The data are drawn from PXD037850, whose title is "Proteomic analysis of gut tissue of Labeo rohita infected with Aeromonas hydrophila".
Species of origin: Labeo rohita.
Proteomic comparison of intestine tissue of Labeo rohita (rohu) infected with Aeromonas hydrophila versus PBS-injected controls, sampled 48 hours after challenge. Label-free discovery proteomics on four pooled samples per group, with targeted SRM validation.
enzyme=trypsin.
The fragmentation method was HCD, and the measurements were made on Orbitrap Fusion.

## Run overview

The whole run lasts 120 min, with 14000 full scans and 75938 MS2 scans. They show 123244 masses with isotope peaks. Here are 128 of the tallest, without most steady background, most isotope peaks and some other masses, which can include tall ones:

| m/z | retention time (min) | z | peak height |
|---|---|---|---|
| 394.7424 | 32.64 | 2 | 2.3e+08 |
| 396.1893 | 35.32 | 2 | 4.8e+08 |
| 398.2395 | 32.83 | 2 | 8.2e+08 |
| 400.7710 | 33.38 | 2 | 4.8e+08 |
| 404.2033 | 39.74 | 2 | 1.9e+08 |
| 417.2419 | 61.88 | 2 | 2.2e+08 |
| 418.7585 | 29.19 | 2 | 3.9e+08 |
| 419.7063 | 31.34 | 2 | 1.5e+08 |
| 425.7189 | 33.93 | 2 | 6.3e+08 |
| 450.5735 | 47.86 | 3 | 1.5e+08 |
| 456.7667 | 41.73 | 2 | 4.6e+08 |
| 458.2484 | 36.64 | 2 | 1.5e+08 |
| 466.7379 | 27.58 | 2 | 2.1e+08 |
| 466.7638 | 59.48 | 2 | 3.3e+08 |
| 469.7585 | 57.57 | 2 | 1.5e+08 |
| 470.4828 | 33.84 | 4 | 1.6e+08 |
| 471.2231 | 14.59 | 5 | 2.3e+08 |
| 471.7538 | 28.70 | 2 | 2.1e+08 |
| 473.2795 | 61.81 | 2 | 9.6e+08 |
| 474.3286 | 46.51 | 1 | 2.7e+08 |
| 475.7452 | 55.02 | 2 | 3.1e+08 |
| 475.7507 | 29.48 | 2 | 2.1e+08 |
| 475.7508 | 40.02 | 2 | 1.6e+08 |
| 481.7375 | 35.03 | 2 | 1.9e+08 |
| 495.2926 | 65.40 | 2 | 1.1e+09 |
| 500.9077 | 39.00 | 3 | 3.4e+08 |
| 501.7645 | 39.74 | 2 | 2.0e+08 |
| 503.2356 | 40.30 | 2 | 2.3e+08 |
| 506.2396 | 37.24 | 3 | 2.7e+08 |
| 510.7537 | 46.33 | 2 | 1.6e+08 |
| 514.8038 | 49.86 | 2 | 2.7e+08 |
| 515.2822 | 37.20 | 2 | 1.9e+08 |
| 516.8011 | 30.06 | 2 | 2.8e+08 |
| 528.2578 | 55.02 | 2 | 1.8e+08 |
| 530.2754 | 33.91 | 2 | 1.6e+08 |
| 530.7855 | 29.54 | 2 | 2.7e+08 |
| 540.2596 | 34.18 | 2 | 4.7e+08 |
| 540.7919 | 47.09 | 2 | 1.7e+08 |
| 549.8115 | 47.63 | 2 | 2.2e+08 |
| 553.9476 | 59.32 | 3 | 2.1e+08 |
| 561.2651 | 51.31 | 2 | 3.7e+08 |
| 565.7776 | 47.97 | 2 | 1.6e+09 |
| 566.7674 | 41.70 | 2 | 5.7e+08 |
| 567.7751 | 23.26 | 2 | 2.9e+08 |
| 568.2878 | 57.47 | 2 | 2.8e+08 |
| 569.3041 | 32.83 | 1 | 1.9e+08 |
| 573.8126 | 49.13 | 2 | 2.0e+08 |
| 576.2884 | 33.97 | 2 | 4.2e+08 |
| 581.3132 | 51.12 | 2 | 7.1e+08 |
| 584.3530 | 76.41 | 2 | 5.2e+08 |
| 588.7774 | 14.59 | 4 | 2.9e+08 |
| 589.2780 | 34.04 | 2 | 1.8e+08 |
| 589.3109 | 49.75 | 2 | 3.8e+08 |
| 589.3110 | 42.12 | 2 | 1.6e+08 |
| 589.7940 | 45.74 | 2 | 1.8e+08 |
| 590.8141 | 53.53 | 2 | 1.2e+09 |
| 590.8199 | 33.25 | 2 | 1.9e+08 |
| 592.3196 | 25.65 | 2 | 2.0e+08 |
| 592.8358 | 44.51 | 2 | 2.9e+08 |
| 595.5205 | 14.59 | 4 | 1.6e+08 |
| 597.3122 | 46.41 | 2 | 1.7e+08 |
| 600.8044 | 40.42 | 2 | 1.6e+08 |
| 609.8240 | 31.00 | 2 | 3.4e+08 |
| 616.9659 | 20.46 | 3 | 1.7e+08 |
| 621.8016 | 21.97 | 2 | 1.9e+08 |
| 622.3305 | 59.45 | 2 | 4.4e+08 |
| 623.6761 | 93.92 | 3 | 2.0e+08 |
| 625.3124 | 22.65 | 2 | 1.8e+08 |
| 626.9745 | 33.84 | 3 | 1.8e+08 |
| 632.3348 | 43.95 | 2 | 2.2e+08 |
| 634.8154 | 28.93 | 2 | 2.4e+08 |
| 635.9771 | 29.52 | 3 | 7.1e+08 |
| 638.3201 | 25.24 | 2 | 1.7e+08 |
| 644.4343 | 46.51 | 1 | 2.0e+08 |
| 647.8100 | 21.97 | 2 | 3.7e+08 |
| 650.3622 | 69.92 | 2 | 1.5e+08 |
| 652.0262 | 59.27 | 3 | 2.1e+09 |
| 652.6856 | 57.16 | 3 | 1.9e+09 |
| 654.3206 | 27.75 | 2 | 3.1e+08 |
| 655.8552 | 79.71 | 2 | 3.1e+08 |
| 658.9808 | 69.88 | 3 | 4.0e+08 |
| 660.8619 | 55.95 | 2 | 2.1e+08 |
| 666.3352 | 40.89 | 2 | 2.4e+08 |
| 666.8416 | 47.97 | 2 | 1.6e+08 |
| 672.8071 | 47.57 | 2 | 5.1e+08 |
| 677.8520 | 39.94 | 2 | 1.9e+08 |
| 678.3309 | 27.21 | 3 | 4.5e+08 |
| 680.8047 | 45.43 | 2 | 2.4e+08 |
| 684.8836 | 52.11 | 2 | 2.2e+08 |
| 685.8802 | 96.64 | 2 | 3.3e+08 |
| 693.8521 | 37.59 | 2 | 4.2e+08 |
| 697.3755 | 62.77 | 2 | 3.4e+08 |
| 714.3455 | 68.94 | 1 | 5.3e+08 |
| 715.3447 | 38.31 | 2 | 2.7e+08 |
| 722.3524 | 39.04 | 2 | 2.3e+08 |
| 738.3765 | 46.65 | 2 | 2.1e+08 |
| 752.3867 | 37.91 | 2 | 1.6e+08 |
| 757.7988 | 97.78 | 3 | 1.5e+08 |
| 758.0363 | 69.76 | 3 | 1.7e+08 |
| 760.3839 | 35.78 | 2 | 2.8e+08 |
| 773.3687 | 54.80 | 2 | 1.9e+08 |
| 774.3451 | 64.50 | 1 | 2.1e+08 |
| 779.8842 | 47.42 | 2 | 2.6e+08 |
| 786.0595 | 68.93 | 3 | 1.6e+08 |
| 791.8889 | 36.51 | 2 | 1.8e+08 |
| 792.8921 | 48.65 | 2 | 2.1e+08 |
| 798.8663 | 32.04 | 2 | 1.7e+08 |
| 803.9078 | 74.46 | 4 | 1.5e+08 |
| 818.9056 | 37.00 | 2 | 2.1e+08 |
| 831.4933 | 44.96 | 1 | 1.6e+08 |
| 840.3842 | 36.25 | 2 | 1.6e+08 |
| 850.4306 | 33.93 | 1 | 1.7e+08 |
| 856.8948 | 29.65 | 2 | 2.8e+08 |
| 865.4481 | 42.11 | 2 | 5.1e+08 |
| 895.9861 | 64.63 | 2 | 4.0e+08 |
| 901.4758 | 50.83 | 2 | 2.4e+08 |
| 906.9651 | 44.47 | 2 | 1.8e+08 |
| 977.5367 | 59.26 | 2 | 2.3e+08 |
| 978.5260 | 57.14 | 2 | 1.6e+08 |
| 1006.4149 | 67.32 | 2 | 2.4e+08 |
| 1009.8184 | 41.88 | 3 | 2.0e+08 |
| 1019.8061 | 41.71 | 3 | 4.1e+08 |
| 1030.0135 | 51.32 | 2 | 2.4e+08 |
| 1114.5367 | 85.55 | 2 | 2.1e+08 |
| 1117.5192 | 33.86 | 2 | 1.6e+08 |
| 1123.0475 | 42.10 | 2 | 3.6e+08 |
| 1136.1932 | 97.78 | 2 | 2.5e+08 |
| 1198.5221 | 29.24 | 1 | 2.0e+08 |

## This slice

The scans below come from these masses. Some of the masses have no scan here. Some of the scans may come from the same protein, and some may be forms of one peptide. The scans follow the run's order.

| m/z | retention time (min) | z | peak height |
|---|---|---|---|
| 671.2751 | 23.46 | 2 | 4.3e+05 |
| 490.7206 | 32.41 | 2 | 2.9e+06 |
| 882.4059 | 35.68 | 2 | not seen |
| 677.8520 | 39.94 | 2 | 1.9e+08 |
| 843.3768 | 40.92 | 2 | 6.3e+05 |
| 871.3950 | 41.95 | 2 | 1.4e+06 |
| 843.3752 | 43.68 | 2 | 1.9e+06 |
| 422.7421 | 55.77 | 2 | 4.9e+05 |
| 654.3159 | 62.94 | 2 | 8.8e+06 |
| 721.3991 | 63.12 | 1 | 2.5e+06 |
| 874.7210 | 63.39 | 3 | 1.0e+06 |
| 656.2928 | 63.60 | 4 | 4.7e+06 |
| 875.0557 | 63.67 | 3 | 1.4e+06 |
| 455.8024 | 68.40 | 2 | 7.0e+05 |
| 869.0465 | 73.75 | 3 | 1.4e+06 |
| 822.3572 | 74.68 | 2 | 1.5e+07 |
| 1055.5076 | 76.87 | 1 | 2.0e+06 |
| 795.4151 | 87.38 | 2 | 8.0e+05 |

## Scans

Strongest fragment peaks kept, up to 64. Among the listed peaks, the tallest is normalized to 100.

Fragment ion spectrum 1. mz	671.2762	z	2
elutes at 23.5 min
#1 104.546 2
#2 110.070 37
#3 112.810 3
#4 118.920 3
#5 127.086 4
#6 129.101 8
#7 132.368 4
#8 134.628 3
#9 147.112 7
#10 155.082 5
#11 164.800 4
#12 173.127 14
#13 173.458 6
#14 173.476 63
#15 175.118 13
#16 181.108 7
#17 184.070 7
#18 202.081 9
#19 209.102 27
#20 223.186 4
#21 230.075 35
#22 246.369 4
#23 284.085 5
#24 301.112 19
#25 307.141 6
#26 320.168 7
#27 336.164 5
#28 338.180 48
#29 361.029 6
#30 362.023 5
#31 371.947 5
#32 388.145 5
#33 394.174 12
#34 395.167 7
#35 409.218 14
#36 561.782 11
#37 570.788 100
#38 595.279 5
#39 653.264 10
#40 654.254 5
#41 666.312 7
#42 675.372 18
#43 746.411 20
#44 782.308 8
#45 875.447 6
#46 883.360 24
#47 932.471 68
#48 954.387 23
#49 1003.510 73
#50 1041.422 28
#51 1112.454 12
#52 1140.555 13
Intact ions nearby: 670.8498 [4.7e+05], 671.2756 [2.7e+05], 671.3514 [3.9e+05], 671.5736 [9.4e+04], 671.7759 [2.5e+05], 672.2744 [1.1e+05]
Potential peptides: {"NDASATEC(cam)VSC(cam)K": 0.99}
Peak annotations:
| m/z | ion |
|---|---|
| 230.075 | b2 |
| 1041.422 | y9 |
| 883.360 | y7 |
| 954.387 | y8 |
| 301.112 | b3 |
| 394.174 | y3 |
| 1112.454 | y10 |
| 653.264 | y5 |
| 202.081 | a2 |
| 129.101 | y1-H2O |
| 782.308 | y6 |
| 147.112 | y1 |
| 307.141 | y2 |
| 388.145 | b4 |
| 284.085 | b3-NH3 |
Another precursor seems to contribute: TVHAGEAGSASVVR [z=2] - y1 175.118, b3 338.180, b4 409.218, b6 595.279, b7 666.312, y7 675.372, y8 746.411, y9 875.447, y10 932.471, y11 1003.510

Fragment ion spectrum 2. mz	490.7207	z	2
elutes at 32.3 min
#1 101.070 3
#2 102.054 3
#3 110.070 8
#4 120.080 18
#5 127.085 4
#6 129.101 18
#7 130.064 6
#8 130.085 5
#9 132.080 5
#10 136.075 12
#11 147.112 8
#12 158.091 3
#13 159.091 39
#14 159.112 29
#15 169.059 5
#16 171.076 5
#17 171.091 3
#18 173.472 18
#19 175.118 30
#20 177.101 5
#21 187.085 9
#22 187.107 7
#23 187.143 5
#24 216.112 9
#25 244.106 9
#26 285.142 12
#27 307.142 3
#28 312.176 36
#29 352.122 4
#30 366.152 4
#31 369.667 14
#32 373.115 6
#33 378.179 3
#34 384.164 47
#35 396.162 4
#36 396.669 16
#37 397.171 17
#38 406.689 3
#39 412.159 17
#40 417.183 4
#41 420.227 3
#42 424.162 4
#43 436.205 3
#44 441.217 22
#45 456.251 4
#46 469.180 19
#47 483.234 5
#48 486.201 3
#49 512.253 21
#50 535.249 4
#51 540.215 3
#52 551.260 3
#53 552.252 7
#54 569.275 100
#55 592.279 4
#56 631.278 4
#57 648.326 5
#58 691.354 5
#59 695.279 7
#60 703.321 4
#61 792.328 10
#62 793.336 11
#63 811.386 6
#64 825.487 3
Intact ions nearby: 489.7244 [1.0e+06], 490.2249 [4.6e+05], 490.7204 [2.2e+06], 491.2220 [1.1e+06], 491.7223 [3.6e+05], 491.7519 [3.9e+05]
Potential peptides: {"(pyro)-QGGWGAEHR": 0.99}
Peak annotations:
| m/z | ion |
|---|---|
| 569.275 | y5 |
| 384.164 | a4 |
| 159.091 | imm(W) |
| 312.176 | y2 |
| 175.118 | y1 |
| 441.217 | y3 |
| 512.253 | y4 |
| 469.180 | b5 |
| 412.159 | b4 |
| 369.667 | y6-NH3++ |
| 285.142 | y5++ |
| 244.106 | GW internal |
| 216.112 | GW-CO internal |
| 110.070 | imm(H) |
| 552.252 | y5-NH3 |
| 169.059 | b2 |
| 101.070 | imm(Q) |
| 158.091 | y1-NH3 |
| 540.215 | b6 |
| 406.689 | y7++ |
| 102.054 | imm(E) |
| 378.179 | y6++ |
| 551.260 | y5-H2O |

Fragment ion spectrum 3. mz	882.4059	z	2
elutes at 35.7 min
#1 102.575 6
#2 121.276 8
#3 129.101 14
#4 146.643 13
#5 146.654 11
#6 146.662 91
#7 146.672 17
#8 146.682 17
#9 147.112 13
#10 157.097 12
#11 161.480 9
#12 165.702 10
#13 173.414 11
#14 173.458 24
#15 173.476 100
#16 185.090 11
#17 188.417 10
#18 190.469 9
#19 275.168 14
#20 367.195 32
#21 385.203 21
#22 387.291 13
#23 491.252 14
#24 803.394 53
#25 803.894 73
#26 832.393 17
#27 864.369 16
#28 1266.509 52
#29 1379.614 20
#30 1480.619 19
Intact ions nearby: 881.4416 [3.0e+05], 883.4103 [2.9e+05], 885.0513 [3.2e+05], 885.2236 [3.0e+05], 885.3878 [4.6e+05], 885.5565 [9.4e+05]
Potential peptides: {"SPVTISNSNDEETGASR": 0.90}
Peak annotations:
| m/z | ion |
|---|---|
| 1266.509 | y12 |
| 367.195 | b4-H2O |
| 385.203 | b4 |
| 1379.614 | y13 |
| 1480.619 | y14 |
| 864.369 | y8 |
| 491.252 | y5 |
| 157.097 | a2 |
| 185.090 | b2 |

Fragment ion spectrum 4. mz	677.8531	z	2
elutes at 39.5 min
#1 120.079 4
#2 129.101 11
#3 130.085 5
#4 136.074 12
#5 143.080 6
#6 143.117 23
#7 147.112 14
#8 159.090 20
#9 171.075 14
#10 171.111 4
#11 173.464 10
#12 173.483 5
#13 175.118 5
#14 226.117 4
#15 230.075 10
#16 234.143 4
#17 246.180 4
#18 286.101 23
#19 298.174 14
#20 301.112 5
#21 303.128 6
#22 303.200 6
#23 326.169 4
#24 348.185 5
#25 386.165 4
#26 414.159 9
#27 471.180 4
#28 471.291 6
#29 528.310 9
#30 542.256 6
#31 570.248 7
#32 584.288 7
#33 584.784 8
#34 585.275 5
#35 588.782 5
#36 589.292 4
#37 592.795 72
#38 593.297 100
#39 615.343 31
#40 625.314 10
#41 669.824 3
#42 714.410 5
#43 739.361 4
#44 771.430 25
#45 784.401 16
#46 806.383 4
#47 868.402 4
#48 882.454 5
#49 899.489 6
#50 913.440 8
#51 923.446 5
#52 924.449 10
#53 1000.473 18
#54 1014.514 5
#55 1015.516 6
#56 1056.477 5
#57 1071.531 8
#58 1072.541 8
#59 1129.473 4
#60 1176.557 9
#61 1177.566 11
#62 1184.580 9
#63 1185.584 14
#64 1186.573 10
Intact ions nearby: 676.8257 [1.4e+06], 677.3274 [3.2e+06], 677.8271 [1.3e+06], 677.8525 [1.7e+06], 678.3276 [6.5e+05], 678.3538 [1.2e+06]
Potential peptides: {"GILGTENGHSTLR": 0.40}
Peak annotations:
| m/z | ion |
|---|---|
| 593.297 | y11++ iso1 |
| 592.795 | y11++ |
| 143.117 | a2 |
| 784.401 | y7 |
| 1184.580 | y11 |
| 913.440 | y8 |
| 1072.541 | y10 iso1 |
| 1071.531 | y10 |
| 584.288 | y11-NH3++ |
| 1015.516 | y9 iso1 |
| 1014.514 | y9 |
| 175.118 | y1 |
| 301.112 | ENG internal |
| 171.111 | b2 |

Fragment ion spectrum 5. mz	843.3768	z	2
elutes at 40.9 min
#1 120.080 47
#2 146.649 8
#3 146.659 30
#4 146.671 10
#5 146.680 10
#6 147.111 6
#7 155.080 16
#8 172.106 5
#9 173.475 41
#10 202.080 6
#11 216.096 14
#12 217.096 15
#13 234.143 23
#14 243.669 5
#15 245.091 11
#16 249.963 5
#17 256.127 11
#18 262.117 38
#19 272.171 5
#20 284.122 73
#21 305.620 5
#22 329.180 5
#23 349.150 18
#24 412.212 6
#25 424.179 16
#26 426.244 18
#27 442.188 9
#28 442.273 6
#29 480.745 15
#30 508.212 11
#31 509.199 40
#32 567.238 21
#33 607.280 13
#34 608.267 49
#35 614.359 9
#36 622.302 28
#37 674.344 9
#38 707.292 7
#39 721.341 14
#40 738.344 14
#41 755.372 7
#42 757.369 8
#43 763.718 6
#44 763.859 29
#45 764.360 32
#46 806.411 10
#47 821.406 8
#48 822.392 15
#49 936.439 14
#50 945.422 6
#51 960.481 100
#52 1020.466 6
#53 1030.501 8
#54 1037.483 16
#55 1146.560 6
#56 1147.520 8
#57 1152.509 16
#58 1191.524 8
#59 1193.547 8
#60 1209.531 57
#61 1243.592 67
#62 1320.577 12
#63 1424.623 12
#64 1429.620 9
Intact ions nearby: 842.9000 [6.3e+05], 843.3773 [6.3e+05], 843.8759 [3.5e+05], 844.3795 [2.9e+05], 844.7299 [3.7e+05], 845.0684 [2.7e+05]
Potential peptides: {"FNSQGDTNTIVC(cam)N(deam)SK": 0.99}
Peak annotations:
| m/z | ion |
|---|---|
| 1209.531 | y11 |
| 608.267 | y5 |
| 120.080 | imm(F) |
| 509.199 | y4 |
| 262.117 | b2 |
| 234.143 | y2 |
| 349.150 | b3 |
| 1152.509 | y10 |
| 1037.483 | y9 |
| 822.392 | y7 |
| 936.439 | y8 |
| 721.341 | y6 |
| 1320.577 | y12-NH3 |
| 1424.623 | y13 |
| 245.091 | b2-NH3 |
| 1191.524 | y11-H2O |
| 1020.466 | y9-NH3 |
| 147.111 | y1 |
| 329.180 | NTI internal |

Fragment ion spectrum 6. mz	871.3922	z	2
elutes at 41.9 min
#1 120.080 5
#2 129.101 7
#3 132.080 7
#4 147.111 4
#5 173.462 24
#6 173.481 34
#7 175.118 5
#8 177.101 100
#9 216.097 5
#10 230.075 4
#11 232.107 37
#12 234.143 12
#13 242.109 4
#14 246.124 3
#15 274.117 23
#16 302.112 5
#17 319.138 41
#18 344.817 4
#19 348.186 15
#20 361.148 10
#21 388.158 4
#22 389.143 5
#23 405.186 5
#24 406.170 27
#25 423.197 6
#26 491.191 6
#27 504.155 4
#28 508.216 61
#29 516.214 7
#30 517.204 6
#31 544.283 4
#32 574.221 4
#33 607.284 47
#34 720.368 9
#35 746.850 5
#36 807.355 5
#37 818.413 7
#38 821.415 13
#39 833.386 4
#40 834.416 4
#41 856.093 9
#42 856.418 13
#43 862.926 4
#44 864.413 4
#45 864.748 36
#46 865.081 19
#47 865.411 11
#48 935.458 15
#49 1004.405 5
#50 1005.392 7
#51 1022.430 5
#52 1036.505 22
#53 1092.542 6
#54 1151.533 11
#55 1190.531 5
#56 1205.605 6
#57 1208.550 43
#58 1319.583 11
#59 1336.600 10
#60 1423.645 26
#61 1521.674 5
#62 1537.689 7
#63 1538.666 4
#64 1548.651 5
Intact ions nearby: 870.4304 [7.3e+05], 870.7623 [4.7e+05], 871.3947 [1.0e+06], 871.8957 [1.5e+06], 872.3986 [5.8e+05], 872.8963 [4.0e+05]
Potential peptides: {"(cam)-FNSQGDTNTIVC(cam)NSK": 0.40}
Peak annotations:
| m/z | ion |
|---|---|
| 177.101 | a1 |
| 508.216 | y4 |
| 607.284 | y5 |
| 1208.550 | y11 |
| 319.138 | b2 |
| 406.170 | b3 |
| 1423.645 | y13 |
| 1036.505 | y9 |
| 935.458 | y8 |
| 348.186 | y3 |
| 821.415 | y7 |
| 234.143 | y2 |
| 1151.533 | y10 |
| 1319.583 | y12-NH3 |
| 1336.600 | y12 |
| 720.368 | y6 |
| 516.214 | b4-H2O |
| 1005.392 | b9-NH3 |
| 1537.689 | y14 |
| 129.101 | y1-H2O |
| 517.204 | b4-NH3 |
| 491.191 | y4-NH3 |
| 216.097 | SQ internal |
| 120.080 | imm(F) |
| 302.112 | b2-NH3 |
| 1004.405 | b9-H2O |
| 1190.531 | y11-H2O |
| 389.143 | b3-NH3 |
| 388.158 | b3-H2O |
| 147.111 | y1 |
| 574.221 | b5-NH3 |

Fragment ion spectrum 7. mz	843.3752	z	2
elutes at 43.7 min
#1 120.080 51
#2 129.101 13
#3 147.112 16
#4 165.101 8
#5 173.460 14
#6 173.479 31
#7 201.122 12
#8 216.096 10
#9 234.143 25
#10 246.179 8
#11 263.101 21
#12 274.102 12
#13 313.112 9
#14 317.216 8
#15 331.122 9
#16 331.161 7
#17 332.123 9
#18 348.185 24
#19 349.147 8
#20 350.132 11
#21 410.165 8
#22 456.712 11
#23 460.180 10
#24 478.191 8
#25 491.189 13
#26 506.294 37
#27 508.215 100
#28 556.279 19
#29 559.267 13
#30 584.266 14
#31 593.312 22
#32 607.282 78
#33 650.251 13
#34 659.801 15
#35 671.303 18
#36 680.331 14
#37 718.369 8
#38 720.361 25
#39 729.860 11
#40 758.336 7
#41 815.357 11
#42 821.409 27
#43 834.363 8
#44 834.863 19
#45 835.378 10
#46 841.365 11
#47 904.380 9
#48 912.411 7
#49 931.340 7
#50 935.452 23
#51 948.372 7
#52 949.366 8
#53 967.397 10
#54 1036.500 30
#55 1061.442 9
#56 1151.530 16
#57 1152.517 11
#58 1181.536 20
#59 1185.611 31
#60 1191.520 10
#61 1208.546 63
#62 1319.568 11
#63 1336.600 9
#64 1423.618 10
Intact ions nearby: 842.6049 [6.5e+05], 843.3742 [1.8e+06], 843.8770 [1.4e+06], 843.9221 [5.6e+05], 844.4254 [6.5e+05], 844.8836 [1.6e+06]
Potential peptides: {"FN(deam)SQGDTNTIVC(cam)NSK": 0.98}
Peak annotations:
| m/z | ion |
|---|---|
| 508.215 | y4 |
| 607.282 | y5 |
| 1208.546 | y11 |
| 120.080 | imm(F) |
| 1036.500 | y9 |
| 821.409 | y7 |
| 234.143 | y2 |
| 720.361 | y6 |
| 348.185 | y3 |
| 935.452 | y8 |
| 263.101 | b2 |
| 834.863 | p-NH3++ |
| 147.112 | y1 |
| 1151.530 | y10 |
| 659.801 | y12-H2O++ |
| 129.101 | y1-H2O |
| 491.189 | y4-NH3 |
| 274.102 | GDT internal |
| 1319.568 | y12-NH3 |
| 350.132 | b3 |
| 460.180 | b4-H2O |
| 1191.520 | y11-NH3 |
| 216.096 | SQ internal |
| 1336.600 | y12 |
| 332.123 | b3-H2O |
| 313.112 | N(deam)SQ-H2O internal |
| 331.122 | N(deam)SQ internal |
| 1061.442 | b10-H2O |
| 834.363 | p-H2O++ |
| 478.191 | b4 |
| 331.161 | y3-NH3 |
| 948.372 | b9-H2O |

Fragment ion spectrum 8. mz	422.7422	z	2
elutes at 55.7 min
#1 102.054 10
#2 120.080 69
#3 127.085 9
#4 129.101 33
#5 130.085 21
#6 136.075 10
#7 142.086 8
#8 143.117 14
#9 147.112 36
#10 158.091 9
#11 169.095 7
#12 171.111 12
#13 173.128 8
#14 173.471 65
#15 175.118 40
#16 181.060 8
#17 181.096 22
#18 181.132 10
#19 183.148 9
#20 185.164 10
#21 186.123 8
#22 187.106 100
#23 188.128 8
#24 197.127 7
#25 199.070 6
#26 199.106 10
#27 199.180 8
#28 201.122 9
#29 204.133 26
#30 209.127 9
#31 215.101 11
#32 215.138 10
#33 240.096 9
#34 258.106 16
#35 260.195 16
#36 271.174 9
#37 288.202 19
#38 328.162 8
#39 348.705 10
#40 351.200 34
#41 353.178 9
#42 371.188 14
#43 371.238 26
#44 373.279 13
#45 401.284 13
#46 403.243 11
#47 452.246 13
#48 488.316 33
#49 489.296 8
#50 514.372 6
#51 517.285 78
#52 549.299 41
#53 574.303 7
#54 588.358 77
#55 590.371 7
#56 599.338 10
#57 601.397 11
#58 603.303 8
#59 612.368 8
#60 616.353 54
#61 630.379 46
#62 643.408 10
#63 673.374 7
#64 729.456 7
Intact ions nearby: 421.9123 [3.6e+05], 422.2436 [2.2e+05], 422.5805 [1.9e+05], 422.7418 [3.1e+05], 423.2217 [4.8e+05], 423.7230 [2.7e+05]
Potential peptides: {"DVEQLLK": 0.98}
Peak annotations:
| m/z | ion |
|---|---|
| 187.106 | a2 |
| 630.379 | y5 |
| 147.112 | y1 |
| 129.101 | y1-H2O |
| 130.085 | y1-NH3 |
| 260.195 | y2 |
| 371.188 | EQL internal |
| 373.279 | y3 |
| 215.101 | b2 |
| 102.054 | imm(E) |
| 353.178 | EQL-H2O internal |
| 612.368 | y5-H2O |
Another precursor seems to contribute: RFVNVVPTFGK [z=3] - y2 204.133, y3 351.200, b3 403.243, y4 452.246, b4 517.285, y5 549.299, b5 616.353

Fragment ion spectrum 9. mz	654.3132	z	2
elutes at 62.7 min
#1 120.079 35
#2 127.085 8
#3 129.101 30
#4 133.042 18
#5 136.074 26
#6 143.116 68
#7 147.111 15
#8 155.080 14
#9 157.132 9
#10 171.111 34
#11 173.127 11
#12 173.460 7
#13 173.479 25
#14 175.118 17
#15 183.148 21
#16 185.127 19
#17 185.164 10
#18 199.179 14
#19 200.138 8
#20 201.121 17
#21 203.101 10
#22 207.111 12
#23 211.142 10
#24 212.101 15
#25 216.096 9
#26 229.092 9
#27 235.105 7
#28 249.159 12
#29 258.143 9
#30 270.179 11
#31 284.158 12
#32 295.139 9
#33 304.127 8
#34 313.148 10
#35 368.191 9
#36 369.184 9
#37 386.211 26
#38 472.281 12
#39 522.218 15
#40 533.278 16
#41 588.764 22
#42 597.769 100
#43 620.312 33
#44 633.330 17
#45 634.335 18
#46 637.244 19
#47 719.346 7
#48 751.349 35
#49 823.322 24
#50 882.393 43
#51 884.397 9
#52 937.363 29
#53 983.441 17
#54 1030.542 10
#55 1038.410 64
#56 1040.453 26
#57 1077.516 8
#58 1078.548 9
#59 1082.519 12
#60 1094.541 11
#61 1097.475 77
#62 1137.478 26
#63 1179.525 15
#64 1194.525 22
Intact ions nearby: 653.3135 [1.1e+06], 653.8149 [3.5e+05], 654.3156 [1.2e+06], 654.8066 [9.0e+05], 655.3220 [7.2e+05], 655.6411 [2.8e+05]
Potential peptides: {"LPGGTMMSFPNR": 0.99}
Peak annotations:
| m/z | ion |
|---|---|
| 597.769 | y11++ |
| 1097.475 | y10 |
| 882.393 | y7 |
| 120.079 | imm(F) |
| 751.349 | y6 |
| 620.312 | y5 |
| 1040.453 | y9 |
| 386.211 | y3 |
| 588.764 | y11-H2O++ |
| 1194.525 | y11 |
| 183.148 | a2 |
| 983.441 | y8 |
| 175.118 | y1 |
| 533.278 | y4 |
| 212.101 | PGG internal |
| 313.148 | PGGT internal |
| 211.142 | b2 |
| 216.096 | GGT internal |
| 369.184 | y3-NH3 |

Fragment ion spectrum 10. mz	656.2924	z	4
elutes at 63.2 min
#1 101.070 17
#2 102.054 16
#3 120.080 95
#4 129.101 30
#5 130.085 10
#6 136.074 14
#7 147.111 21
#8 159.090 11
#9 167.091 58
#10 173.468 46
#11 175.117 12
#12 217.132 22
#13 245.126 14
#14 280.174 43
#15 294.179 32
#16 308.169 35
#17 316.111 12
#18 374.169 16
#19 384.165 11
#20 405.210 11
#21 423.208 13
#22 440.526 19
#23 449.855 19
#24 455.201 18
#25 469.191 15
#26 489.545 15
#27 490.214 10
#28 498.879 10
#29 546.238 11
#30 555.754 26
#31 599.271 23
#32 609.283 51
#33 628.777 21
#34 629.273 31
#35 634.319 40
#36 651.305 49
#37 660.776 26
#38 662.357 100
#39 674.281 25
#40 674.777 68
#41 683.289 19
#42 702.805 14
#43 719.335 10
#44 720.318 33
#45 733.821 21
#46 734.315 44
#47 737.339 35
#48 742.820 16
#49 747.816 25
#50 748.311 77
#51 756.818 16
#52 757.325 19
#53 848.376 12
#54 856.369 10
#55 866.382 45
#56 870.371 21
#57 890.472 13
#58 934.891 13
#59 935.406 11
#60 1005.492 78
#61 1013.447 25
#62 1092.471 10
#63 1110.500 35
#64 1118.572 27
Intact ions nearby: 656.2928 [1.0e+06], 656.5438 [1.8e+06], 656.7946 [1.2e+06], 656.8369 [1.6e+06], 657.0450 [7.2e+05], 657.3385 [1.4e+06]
Potential peptides: {"QGGWGAEHREPC(cam)FPFEQGEEFK": 0.90}
Peak annotations:
| m/z | ion |
|---|---|
| 120.080 | imm(F) |
| 748.311 | b13-NH3++ |
| 674.777 | b12-NH3++ |
| 609.283 | y5 |
| 866.382 | y7 |
| 1110.500 | y9 |
| 737.339 | y6 |
| 720.318 | y6-NH3 |
| 294.179 | y2 |
| 629.273 | b16+++ |
| 129.101 | y1-H2O |
| 555.754 | y9++ |
| 674.281 | b12-H2O++ |
| 1013.447 | y8 |
| 747.816 | b13-H2O++ |
| 217.132 | FP-CO internal |
| 147.111 | y1 |
| 870.371 | b15-NH3++ |
| 757.325 | b13++ iso1 |
| 683.289 | b12++ |
| 101.070 | a1 |
| 374.169 | PFE internal |
| 102.054 | imm(E) |
| 756.818 | b13++ |
| 245.126 | FP internal |
| 423.208 | EHR internal |
| 934.891 | b16-NH3++ |
| 848.376 | y7-H2O |
| 316.111 | GEE internal |
| 159.090 | imm(W) |
| 405.210 | y3-H2O |
| 130.085 | y1-NH3 |
| 719.335 | y6-H2O |

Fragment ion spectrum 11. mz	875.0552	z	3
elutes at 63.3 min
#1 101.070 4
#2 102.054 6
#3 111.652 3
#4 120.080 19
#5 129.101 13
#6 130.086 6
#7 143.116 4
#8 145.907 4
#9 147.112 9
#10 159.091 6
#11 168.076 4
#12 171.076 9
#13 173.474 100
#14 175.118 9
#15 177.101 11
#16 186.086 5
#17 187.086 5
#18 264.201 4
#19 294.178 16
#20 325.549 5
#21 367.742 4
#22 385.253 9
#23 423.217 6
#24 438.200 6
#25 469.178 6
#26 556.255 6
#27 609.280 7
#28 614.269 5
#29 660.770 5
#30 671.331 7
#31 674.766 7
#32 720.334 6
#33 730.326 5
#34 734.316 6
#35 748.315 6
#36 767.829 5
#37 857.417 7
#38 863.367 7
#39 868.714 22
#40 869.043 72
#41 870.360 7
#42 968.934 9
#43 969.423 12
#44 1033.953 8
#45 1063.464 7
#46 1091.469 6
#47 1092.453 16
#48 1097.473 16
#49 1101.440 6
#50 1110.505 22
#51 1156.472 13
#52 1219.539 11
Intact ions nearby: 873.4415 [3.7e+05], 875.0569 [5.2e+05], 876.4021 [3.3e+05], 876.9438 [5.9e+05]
Potential peptides: {"QGGWGAEHREPC(cam)FPFEQGEEFK via the M+1 peak": 0.90}
Peak annotations:
| m/z | ion |
|---|---|
| 869.043 | p-NH3+++ |
| 1110.505 | y9 |
| 868.714 | p-H2O+++ |
| 120.080 | imm(F) |
| 1097.473 | y18++ |
| 294.178 | y2 |
| 129.101 | y1-H2O |
| 1156.472 | b20-NH3++ |
| 968.934 | y15++ |
| 147.112 | y1 |
| 674.766 | b12-NH3++ |
| 609.280 | y5 |
| 870.360 | b15-NH3++ |
| 469.178 | b5-NH3 |
| 423.217 | y3 |
| 748.315 | b13-NH3++ |
| 1091.469 | b10-NH3 |
| 102.054 | imm(E) |
| 159.091 | imm(W) |
| 130.086 | y1-NH3 |
| 186.086 | b2 |
| 168.076 | b2-H2O |
| 101.070 | a1 |

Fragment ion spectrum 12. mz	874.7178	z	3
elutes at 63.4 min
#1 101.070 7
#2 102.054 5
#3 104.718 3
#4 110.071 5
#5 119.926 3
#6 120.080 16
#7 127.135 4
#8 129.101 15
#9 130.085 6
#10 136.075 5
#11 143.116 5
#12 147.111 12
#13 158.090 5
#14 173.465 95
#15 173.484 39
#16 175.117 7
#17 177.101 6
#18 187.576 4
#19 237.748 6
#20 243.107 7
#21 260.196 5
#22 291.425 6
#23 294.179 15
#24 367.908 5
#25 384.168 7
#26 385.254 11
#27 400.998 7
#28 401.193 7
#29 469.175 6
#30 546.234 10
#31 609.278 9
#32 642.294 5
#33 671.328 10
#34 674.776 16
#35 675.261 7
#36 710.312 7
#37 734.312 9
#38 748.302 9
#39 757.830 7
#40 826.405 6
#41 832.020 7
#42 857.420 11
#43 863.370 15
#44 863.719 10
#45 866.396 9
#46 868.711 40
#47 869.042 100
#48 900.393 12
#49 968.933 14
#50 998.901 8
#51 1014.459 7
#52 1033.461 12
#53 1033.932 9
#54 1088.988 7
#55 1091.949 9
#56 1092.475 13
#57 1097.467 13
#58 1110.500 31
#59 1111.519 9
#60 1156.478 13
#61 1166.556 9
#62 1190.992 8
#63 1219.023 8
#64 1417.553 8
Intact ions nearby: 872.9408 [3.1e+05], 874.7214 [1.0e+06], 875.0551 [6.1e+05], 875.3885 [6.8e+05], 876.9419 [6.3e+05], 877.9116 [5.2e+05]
The same neutral mass as scan 10, in a different charge state and at about the same time. Shared peaks include scan 10's y1, y2, y5, y7 and y9.
Potential peptides: {"QGGWGAEHREPC(cam)FPFEQGEEFK": 0.99}
Peak annotations:
| m/z | ion |
|---|---|
| 869.042 | p-NH3+++ |
| 868.711 | p-H2O+++ |
| 1110.500 | y9 |
| 674.776 | b12-NH3++ |
| 120.080 | imm(F) |
| 294.179 | y2 |
| 129.101 | y1-H2O |
| 968.933 | y15++ |
| 1097.467 | y18++ |
| 1156.478 | b20-NH3++ |
| 1092.475 | y9-H2O |
| 147.111 | y1 |
| 1033.461 | y16++ |
| 900.393 | y14++ |
| 546.234 | b10-NH3++ |
| 866.396 | y7 |
| 748.302 | b13-NH3++ |
| 609.278 | y5 |
| 1091.949 | b19-NH3++ |
| 1219.023 | y20++ |
| 998.901 | b17-NH3++ |
| 243.107 | b3 |
| 757.830 | y12++ |
| 101.070 | a1 |
| 1088.988 | y18-NH3++ |
| 469.175 | b5-NH3 |
| 130.085 | y1-NH3 |
| 110.071 | imm(H) |
| 158.090 | a2 |
| 102.054 | imm(E) |

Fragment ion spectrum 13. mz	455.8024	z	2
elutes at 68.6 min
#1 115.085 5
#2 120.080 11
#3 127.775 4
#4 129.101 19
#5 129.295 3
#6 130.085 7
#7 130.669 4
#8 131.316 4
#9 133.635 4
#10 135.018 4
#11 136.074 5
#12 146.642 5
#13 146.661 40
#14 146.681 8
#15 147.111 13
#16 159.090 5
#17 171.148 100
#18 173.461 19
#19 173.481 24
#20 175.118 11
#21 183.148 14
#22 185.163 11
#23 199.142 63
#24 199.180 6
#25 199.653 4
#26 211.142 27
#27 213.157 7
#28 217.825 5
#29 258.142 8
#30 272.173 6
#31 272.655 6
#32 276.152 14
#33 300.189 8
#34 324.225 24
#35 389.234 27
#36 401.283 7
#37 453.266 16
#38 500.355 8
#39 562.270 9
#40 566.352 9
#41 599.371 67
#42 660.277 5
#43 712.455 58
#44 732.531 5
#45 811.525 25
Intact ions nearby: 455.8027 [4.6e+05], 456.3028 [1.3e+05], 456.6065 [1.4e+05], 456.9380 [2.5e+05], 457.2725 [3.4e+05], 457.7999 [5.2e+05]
Potential peptides: {"VVLPLLEK": 0.99}
Peak annotations:
| m/z | ion |
|---|---|
| 171.148 | a2 |
| 599.371 | y5 |
| 199.142 | b2 |
| 712.455 | y6 |
| 389.234 | y3 |
| 211.142 | LP internal |
| 811.525 | y7 |
| 324.225 | LPL internal |
| 129.101 | y1-H2O |
| 453.266 | PLLE internal |
| 276.152 | y2 |
| 183.148 | LP-CO internal |
| 147.111 | y1 |
| 185.163 | VL-CO internal |
| 300.189 | y5++ |
| 258.142 | y2-H2O |
| 213.157 | VL internal |
| 130.085 | y1-NH3 |

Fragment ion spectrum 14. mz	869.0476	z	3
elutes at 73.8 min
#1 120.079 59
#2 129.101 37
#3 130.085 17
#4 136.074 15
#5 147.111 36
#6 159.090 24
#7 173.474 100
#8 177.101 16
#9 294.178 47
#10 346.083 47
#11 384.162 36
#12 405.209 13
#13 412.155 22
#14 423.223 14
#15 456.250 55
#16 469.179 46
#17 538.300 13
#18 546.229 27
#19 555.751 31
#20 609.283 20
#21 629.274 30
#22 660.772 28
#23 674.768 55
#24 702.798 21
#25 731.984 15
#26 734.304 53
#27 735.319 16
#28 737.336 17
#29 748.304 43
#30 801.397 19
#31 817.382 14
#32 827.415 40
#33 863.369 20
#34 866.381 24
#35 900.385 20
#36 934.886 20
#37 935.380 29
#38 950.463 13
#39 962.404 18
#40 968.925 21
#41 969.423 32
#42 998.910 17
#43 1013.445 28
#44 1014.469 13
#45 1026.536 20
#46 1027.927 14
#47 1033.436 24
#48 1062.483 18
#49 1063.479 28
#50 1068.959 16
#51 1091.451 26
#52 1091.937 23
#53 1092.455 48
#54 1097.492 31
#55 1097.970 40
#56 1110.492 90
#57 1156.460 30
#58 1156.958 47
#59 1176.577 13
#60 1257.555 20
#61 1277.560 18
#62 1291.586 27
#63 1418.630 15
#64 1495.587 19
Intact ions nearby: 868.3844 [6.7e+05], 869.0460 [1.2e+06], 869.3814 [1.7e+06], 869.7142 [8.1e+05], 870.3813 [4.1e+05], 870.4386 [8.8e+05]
Against scan 12, the neutral mass is about 17.01 Da lighter. Recurring here: scan 12's y1, y2, y5, y7, y9, y14++ and y15++.
Potential peptides: {"(pyro)-QGGWGAEHREPC(cam)FPFEQGEEFK": 0.99}
Peak annotations:
| m/z | ion |
|---|---|
| 1110.492 | y9 |
| 120.079 | imm(F) |
| 674.768 | b12++ |
| 294.178 | y2 |
| 1156.958 | b20++ iso1 |
| 469.179 | b5 |
| 748.304 | b13++ |
| 129.101 | y1-H2O |
| 147.111 | y1 |
| 384.162 | a4 |
| 969.423 | y15++ iso1 |
| 555.751 | y9++ |
| 1156.460 | b20++ |
| 935.380 | b16++ iso1 |
| 1013.445 | y8 |
| 546.229 | b10++ |
| 1091.451 | b10 |
| 159.090 | imm(W) |
| 1033.436 | y16++ |
| 866.381 | y7 |
| 1091.937 | b19++ |
| 412.155 | b4 |
| 968.925 | y15++ |
| 1257.555 | y10 |
| 609.283 | y5 |
| 900.385 | y14++ |
| 934.886 | b16++ |
| 863.369 | p-NH3+++ |
| 1495.587 | b13 |
| 962.404 | b9 |
| 998.910 | b17++ |
| 130.085 | y1-NH3 |
| 737.336 | y6 |
| 1068.959 | y17++ |
| 423.223 | y3 |
| 405.209 | y3-H2O |

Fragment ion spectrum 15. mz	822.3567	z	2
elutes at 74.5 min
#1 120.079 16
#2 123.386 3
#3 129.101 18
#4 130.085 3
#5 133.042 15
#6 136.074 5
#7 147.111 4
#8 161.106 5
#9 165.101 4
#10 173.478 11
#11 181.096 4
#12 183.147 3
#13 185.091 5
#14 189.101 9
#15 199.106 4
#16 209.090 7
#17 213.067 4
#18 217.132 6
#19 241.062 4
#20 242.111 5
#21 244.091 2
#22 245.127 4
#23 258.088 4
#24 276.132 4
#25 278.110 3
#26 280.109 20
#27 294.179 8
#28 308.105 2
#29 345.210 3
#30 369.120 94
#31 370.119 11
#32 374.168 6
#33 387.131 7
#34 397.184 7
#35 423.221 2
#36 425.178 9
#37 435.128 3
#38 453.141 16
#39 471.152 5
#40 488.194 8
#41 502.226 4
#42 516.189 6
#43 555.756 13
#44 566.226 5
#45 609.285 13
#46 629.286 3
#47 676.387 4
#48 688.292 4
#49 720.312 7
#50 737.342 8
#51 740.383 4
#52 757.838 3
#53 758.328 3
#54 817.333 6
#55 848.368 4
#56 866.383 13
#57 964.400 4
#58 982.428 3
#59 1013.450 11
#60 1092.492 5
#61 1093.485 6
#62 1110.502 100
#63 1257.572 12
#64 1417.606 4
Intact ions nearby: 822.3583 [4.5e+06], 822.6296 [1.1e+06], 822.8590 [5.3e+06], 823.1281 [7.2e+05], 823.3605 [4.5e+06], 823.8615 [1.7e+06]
Against scan 12, the neutral mass is about 978.43 Da lighter. The peaks in common include scan 12's y1, y2, y5, y7 and y9.
Potential peptides: {"EPC(cam)FPFEQGEEFK": 0.99}
Peak annotations:
| m/z | ion |
|---|---|
| 1110.502 | y9 |
| 369.120 | b3-H2O |
| 280.109 | C(cam)F-CO internal |
| 129.101 | y1-H2O |
| 120.079 | imm(F) |
| 133.042 | imm(C(cam)) |
| 609.285 | y5 |
| 555.756 | y9++ |
| 866.383 | y7 |
| 1257.572 | y10 |
| 1013.450 | y8 |
| 425.178 | y7-NH3++ |
| 294.179 | y2 |
| 737.342 | y6 |
| 209.090 | b2-H2O |
| 387.131 | b3 |
| 720.312 | y6-NH3 |
| 374.168 | PFE internal |
| 516.189 | b4-H2O |
| 217.132 | FP-CO internal |
| 1093.485 | y9-NH3 |
| 1092.492 | y9-H2O |
| 258.088 | PC(cam) internal |
| 688.292 | PFEQGE internal |
| 199.106 | a2 |
| 1417.606 | y11 |
| 147.111 | y1 |
| 245.127 | FP internal |
| 502.226 | PFEQ internal |
| 848.368 | y7-H2O |
| 629.286 | y10++ |
| 130.085 | y1-NH3 |
| 308.105 | C(cam)F internal |
| 423.221 | y3 |

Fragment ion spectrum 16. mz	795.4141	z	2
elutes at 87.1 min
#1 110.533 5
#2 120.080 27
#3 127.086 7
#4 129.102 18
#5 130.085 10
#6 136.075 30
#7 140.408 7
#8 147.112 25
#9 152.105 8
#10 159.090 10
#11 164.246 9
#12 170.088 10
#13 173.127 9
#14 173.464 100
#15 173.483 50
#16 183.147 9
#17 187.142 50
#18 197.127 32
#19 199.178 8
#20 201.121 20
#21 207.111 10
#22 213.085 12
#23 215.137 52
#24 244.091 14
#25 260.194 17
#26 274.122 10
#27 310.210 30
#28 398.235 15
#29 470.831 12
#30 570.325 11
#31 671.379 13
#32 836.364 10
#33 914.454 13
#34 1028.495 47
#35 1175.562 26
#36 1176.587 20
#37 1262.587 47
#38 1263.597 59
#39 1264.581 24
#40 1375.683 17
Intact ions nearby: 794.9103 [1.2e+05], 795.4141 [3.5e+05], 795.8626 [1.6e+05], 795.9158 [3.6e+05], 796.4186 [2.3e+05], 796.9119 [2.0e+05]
Potential peptides: {"LTISFNNETFYIK": 0.99}
Peak annotations:
| m/z | ion |
|---|---|
| 1263.597 | y10 iso1 |
| 215.137 | b2 |
| 187.142 | a2 |
| 1262.587 | y10 |
| 1028.495 | y8 |
| 197.127 | b2-H2O |
| 310.210 | b3-H2O |
| 136.075 | imm(Y) |
| 120.080 | imm(F) |
| 1175.562 | y9 |
| 147.112 | y1 |
| 201.121 | IS internal |
| 129.102 | y1-H2O |
| 260.194 | y2 |
| 1375.683 | y11 |
| 244.091 | NE internal |
| 914.454 | y7 |
| 570.325 | y4 |
| 130.085 | y1-NH3 |
| 173.127 | IS-CO internal |

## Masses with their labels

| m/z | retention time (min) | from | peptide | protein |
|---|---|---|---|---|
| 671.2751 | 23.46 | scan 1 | NDASATEC(cam)VSC(cam)K | E3 SUMO-protein ligase RanBP2 (A0ABQ8MDT8) |
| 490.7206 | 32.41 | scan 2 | (pyro)-QGGWGAEHR | Galectin (A0A498NLB5) |
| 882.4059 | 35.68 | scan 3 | SPVTISNSNDEETGASR | E3 SUMO-protein ligase RanBP2 (A0ABQ8MDT8) |
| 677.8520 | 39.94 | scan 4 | GILGTENGHSTLR (only a guess) | E3 SUMO-protein ligase RanBP2 (A0ABQ8MDT8), if the peptide is right |
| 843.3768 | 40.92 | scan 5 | FNSQGDTNTIVC(cam)N(deam)SK | Galectin (A0A498NLB5) |
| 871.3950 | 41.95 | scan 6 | (cam)-FNSQGDTNTIVC(cam)NSK (only a guess) | Galectin (A0A498NLB5), if the peptide is right |
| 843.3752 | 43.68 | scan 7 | FN(deam)SQGDTNTIVC(cam)NSK | Galectin (A0A498NLB5) |
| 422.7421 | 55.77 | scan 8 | DVEQLLK | E3 SUMO-protein ligase RanBP2 (A0ABQ8MDT8) |
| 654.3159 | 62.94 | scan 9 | LPGGTMMSFPNR | Galectin (A0A498NLB5) |
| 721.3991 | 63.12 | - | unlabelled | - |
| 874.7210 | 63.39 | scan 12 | QGGWGAEHREPC(cam)FPFEQGEEFK | Galectin (A0A498NLB5) |
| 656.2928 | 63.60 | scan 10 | QGGWGAEHREPC(cam)FPFEQGEEFK | Galectin (A0A498NLB5) |
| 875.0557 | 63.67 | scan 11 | QGGWGAEHREPC(cam)FPFEQGEEFK via the M+1 peak | Galectin (A0A498NLB5) |
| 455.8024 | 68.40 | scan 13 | VVLPLLEK | E3 SUMO-protein ligase RanBP2 (A0ABQ8MDT8) |
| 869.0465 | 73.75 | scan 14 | (pyro)-QGGWGAEHREPC(cam)FPFEQGEEFK | Galectin (A0A498NLB5) |
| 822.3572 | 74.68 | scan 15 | EPC(cam)FPFEQGEEFK | Galectin (A0A498NLB5) |
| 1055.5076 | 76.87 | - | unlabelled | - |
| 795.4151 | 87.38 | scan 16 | LTISFNNETFYIK | Galectin (A0A498NLB5) |

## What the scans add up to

- Scans 1, 3, 8 and 13: 4 peptides of E3 SUMO-protein ligase RanBP2 (H4Q32_030081, A0ABQ8MDT8). These scans cover residues 369-375, 584-591, 1344-1355 and 4362-4378 of its 5048 residues. Scan 4 may belong here too.
- Scans 2, 5, 7, 9, 10, 11, 12, 14, 15 and 16: 6 peptides of Galectin (ROHU_016143, A0A498NLB5). These scans cover residues 48-109 of its 132 residues. Scan 6 may belong here too.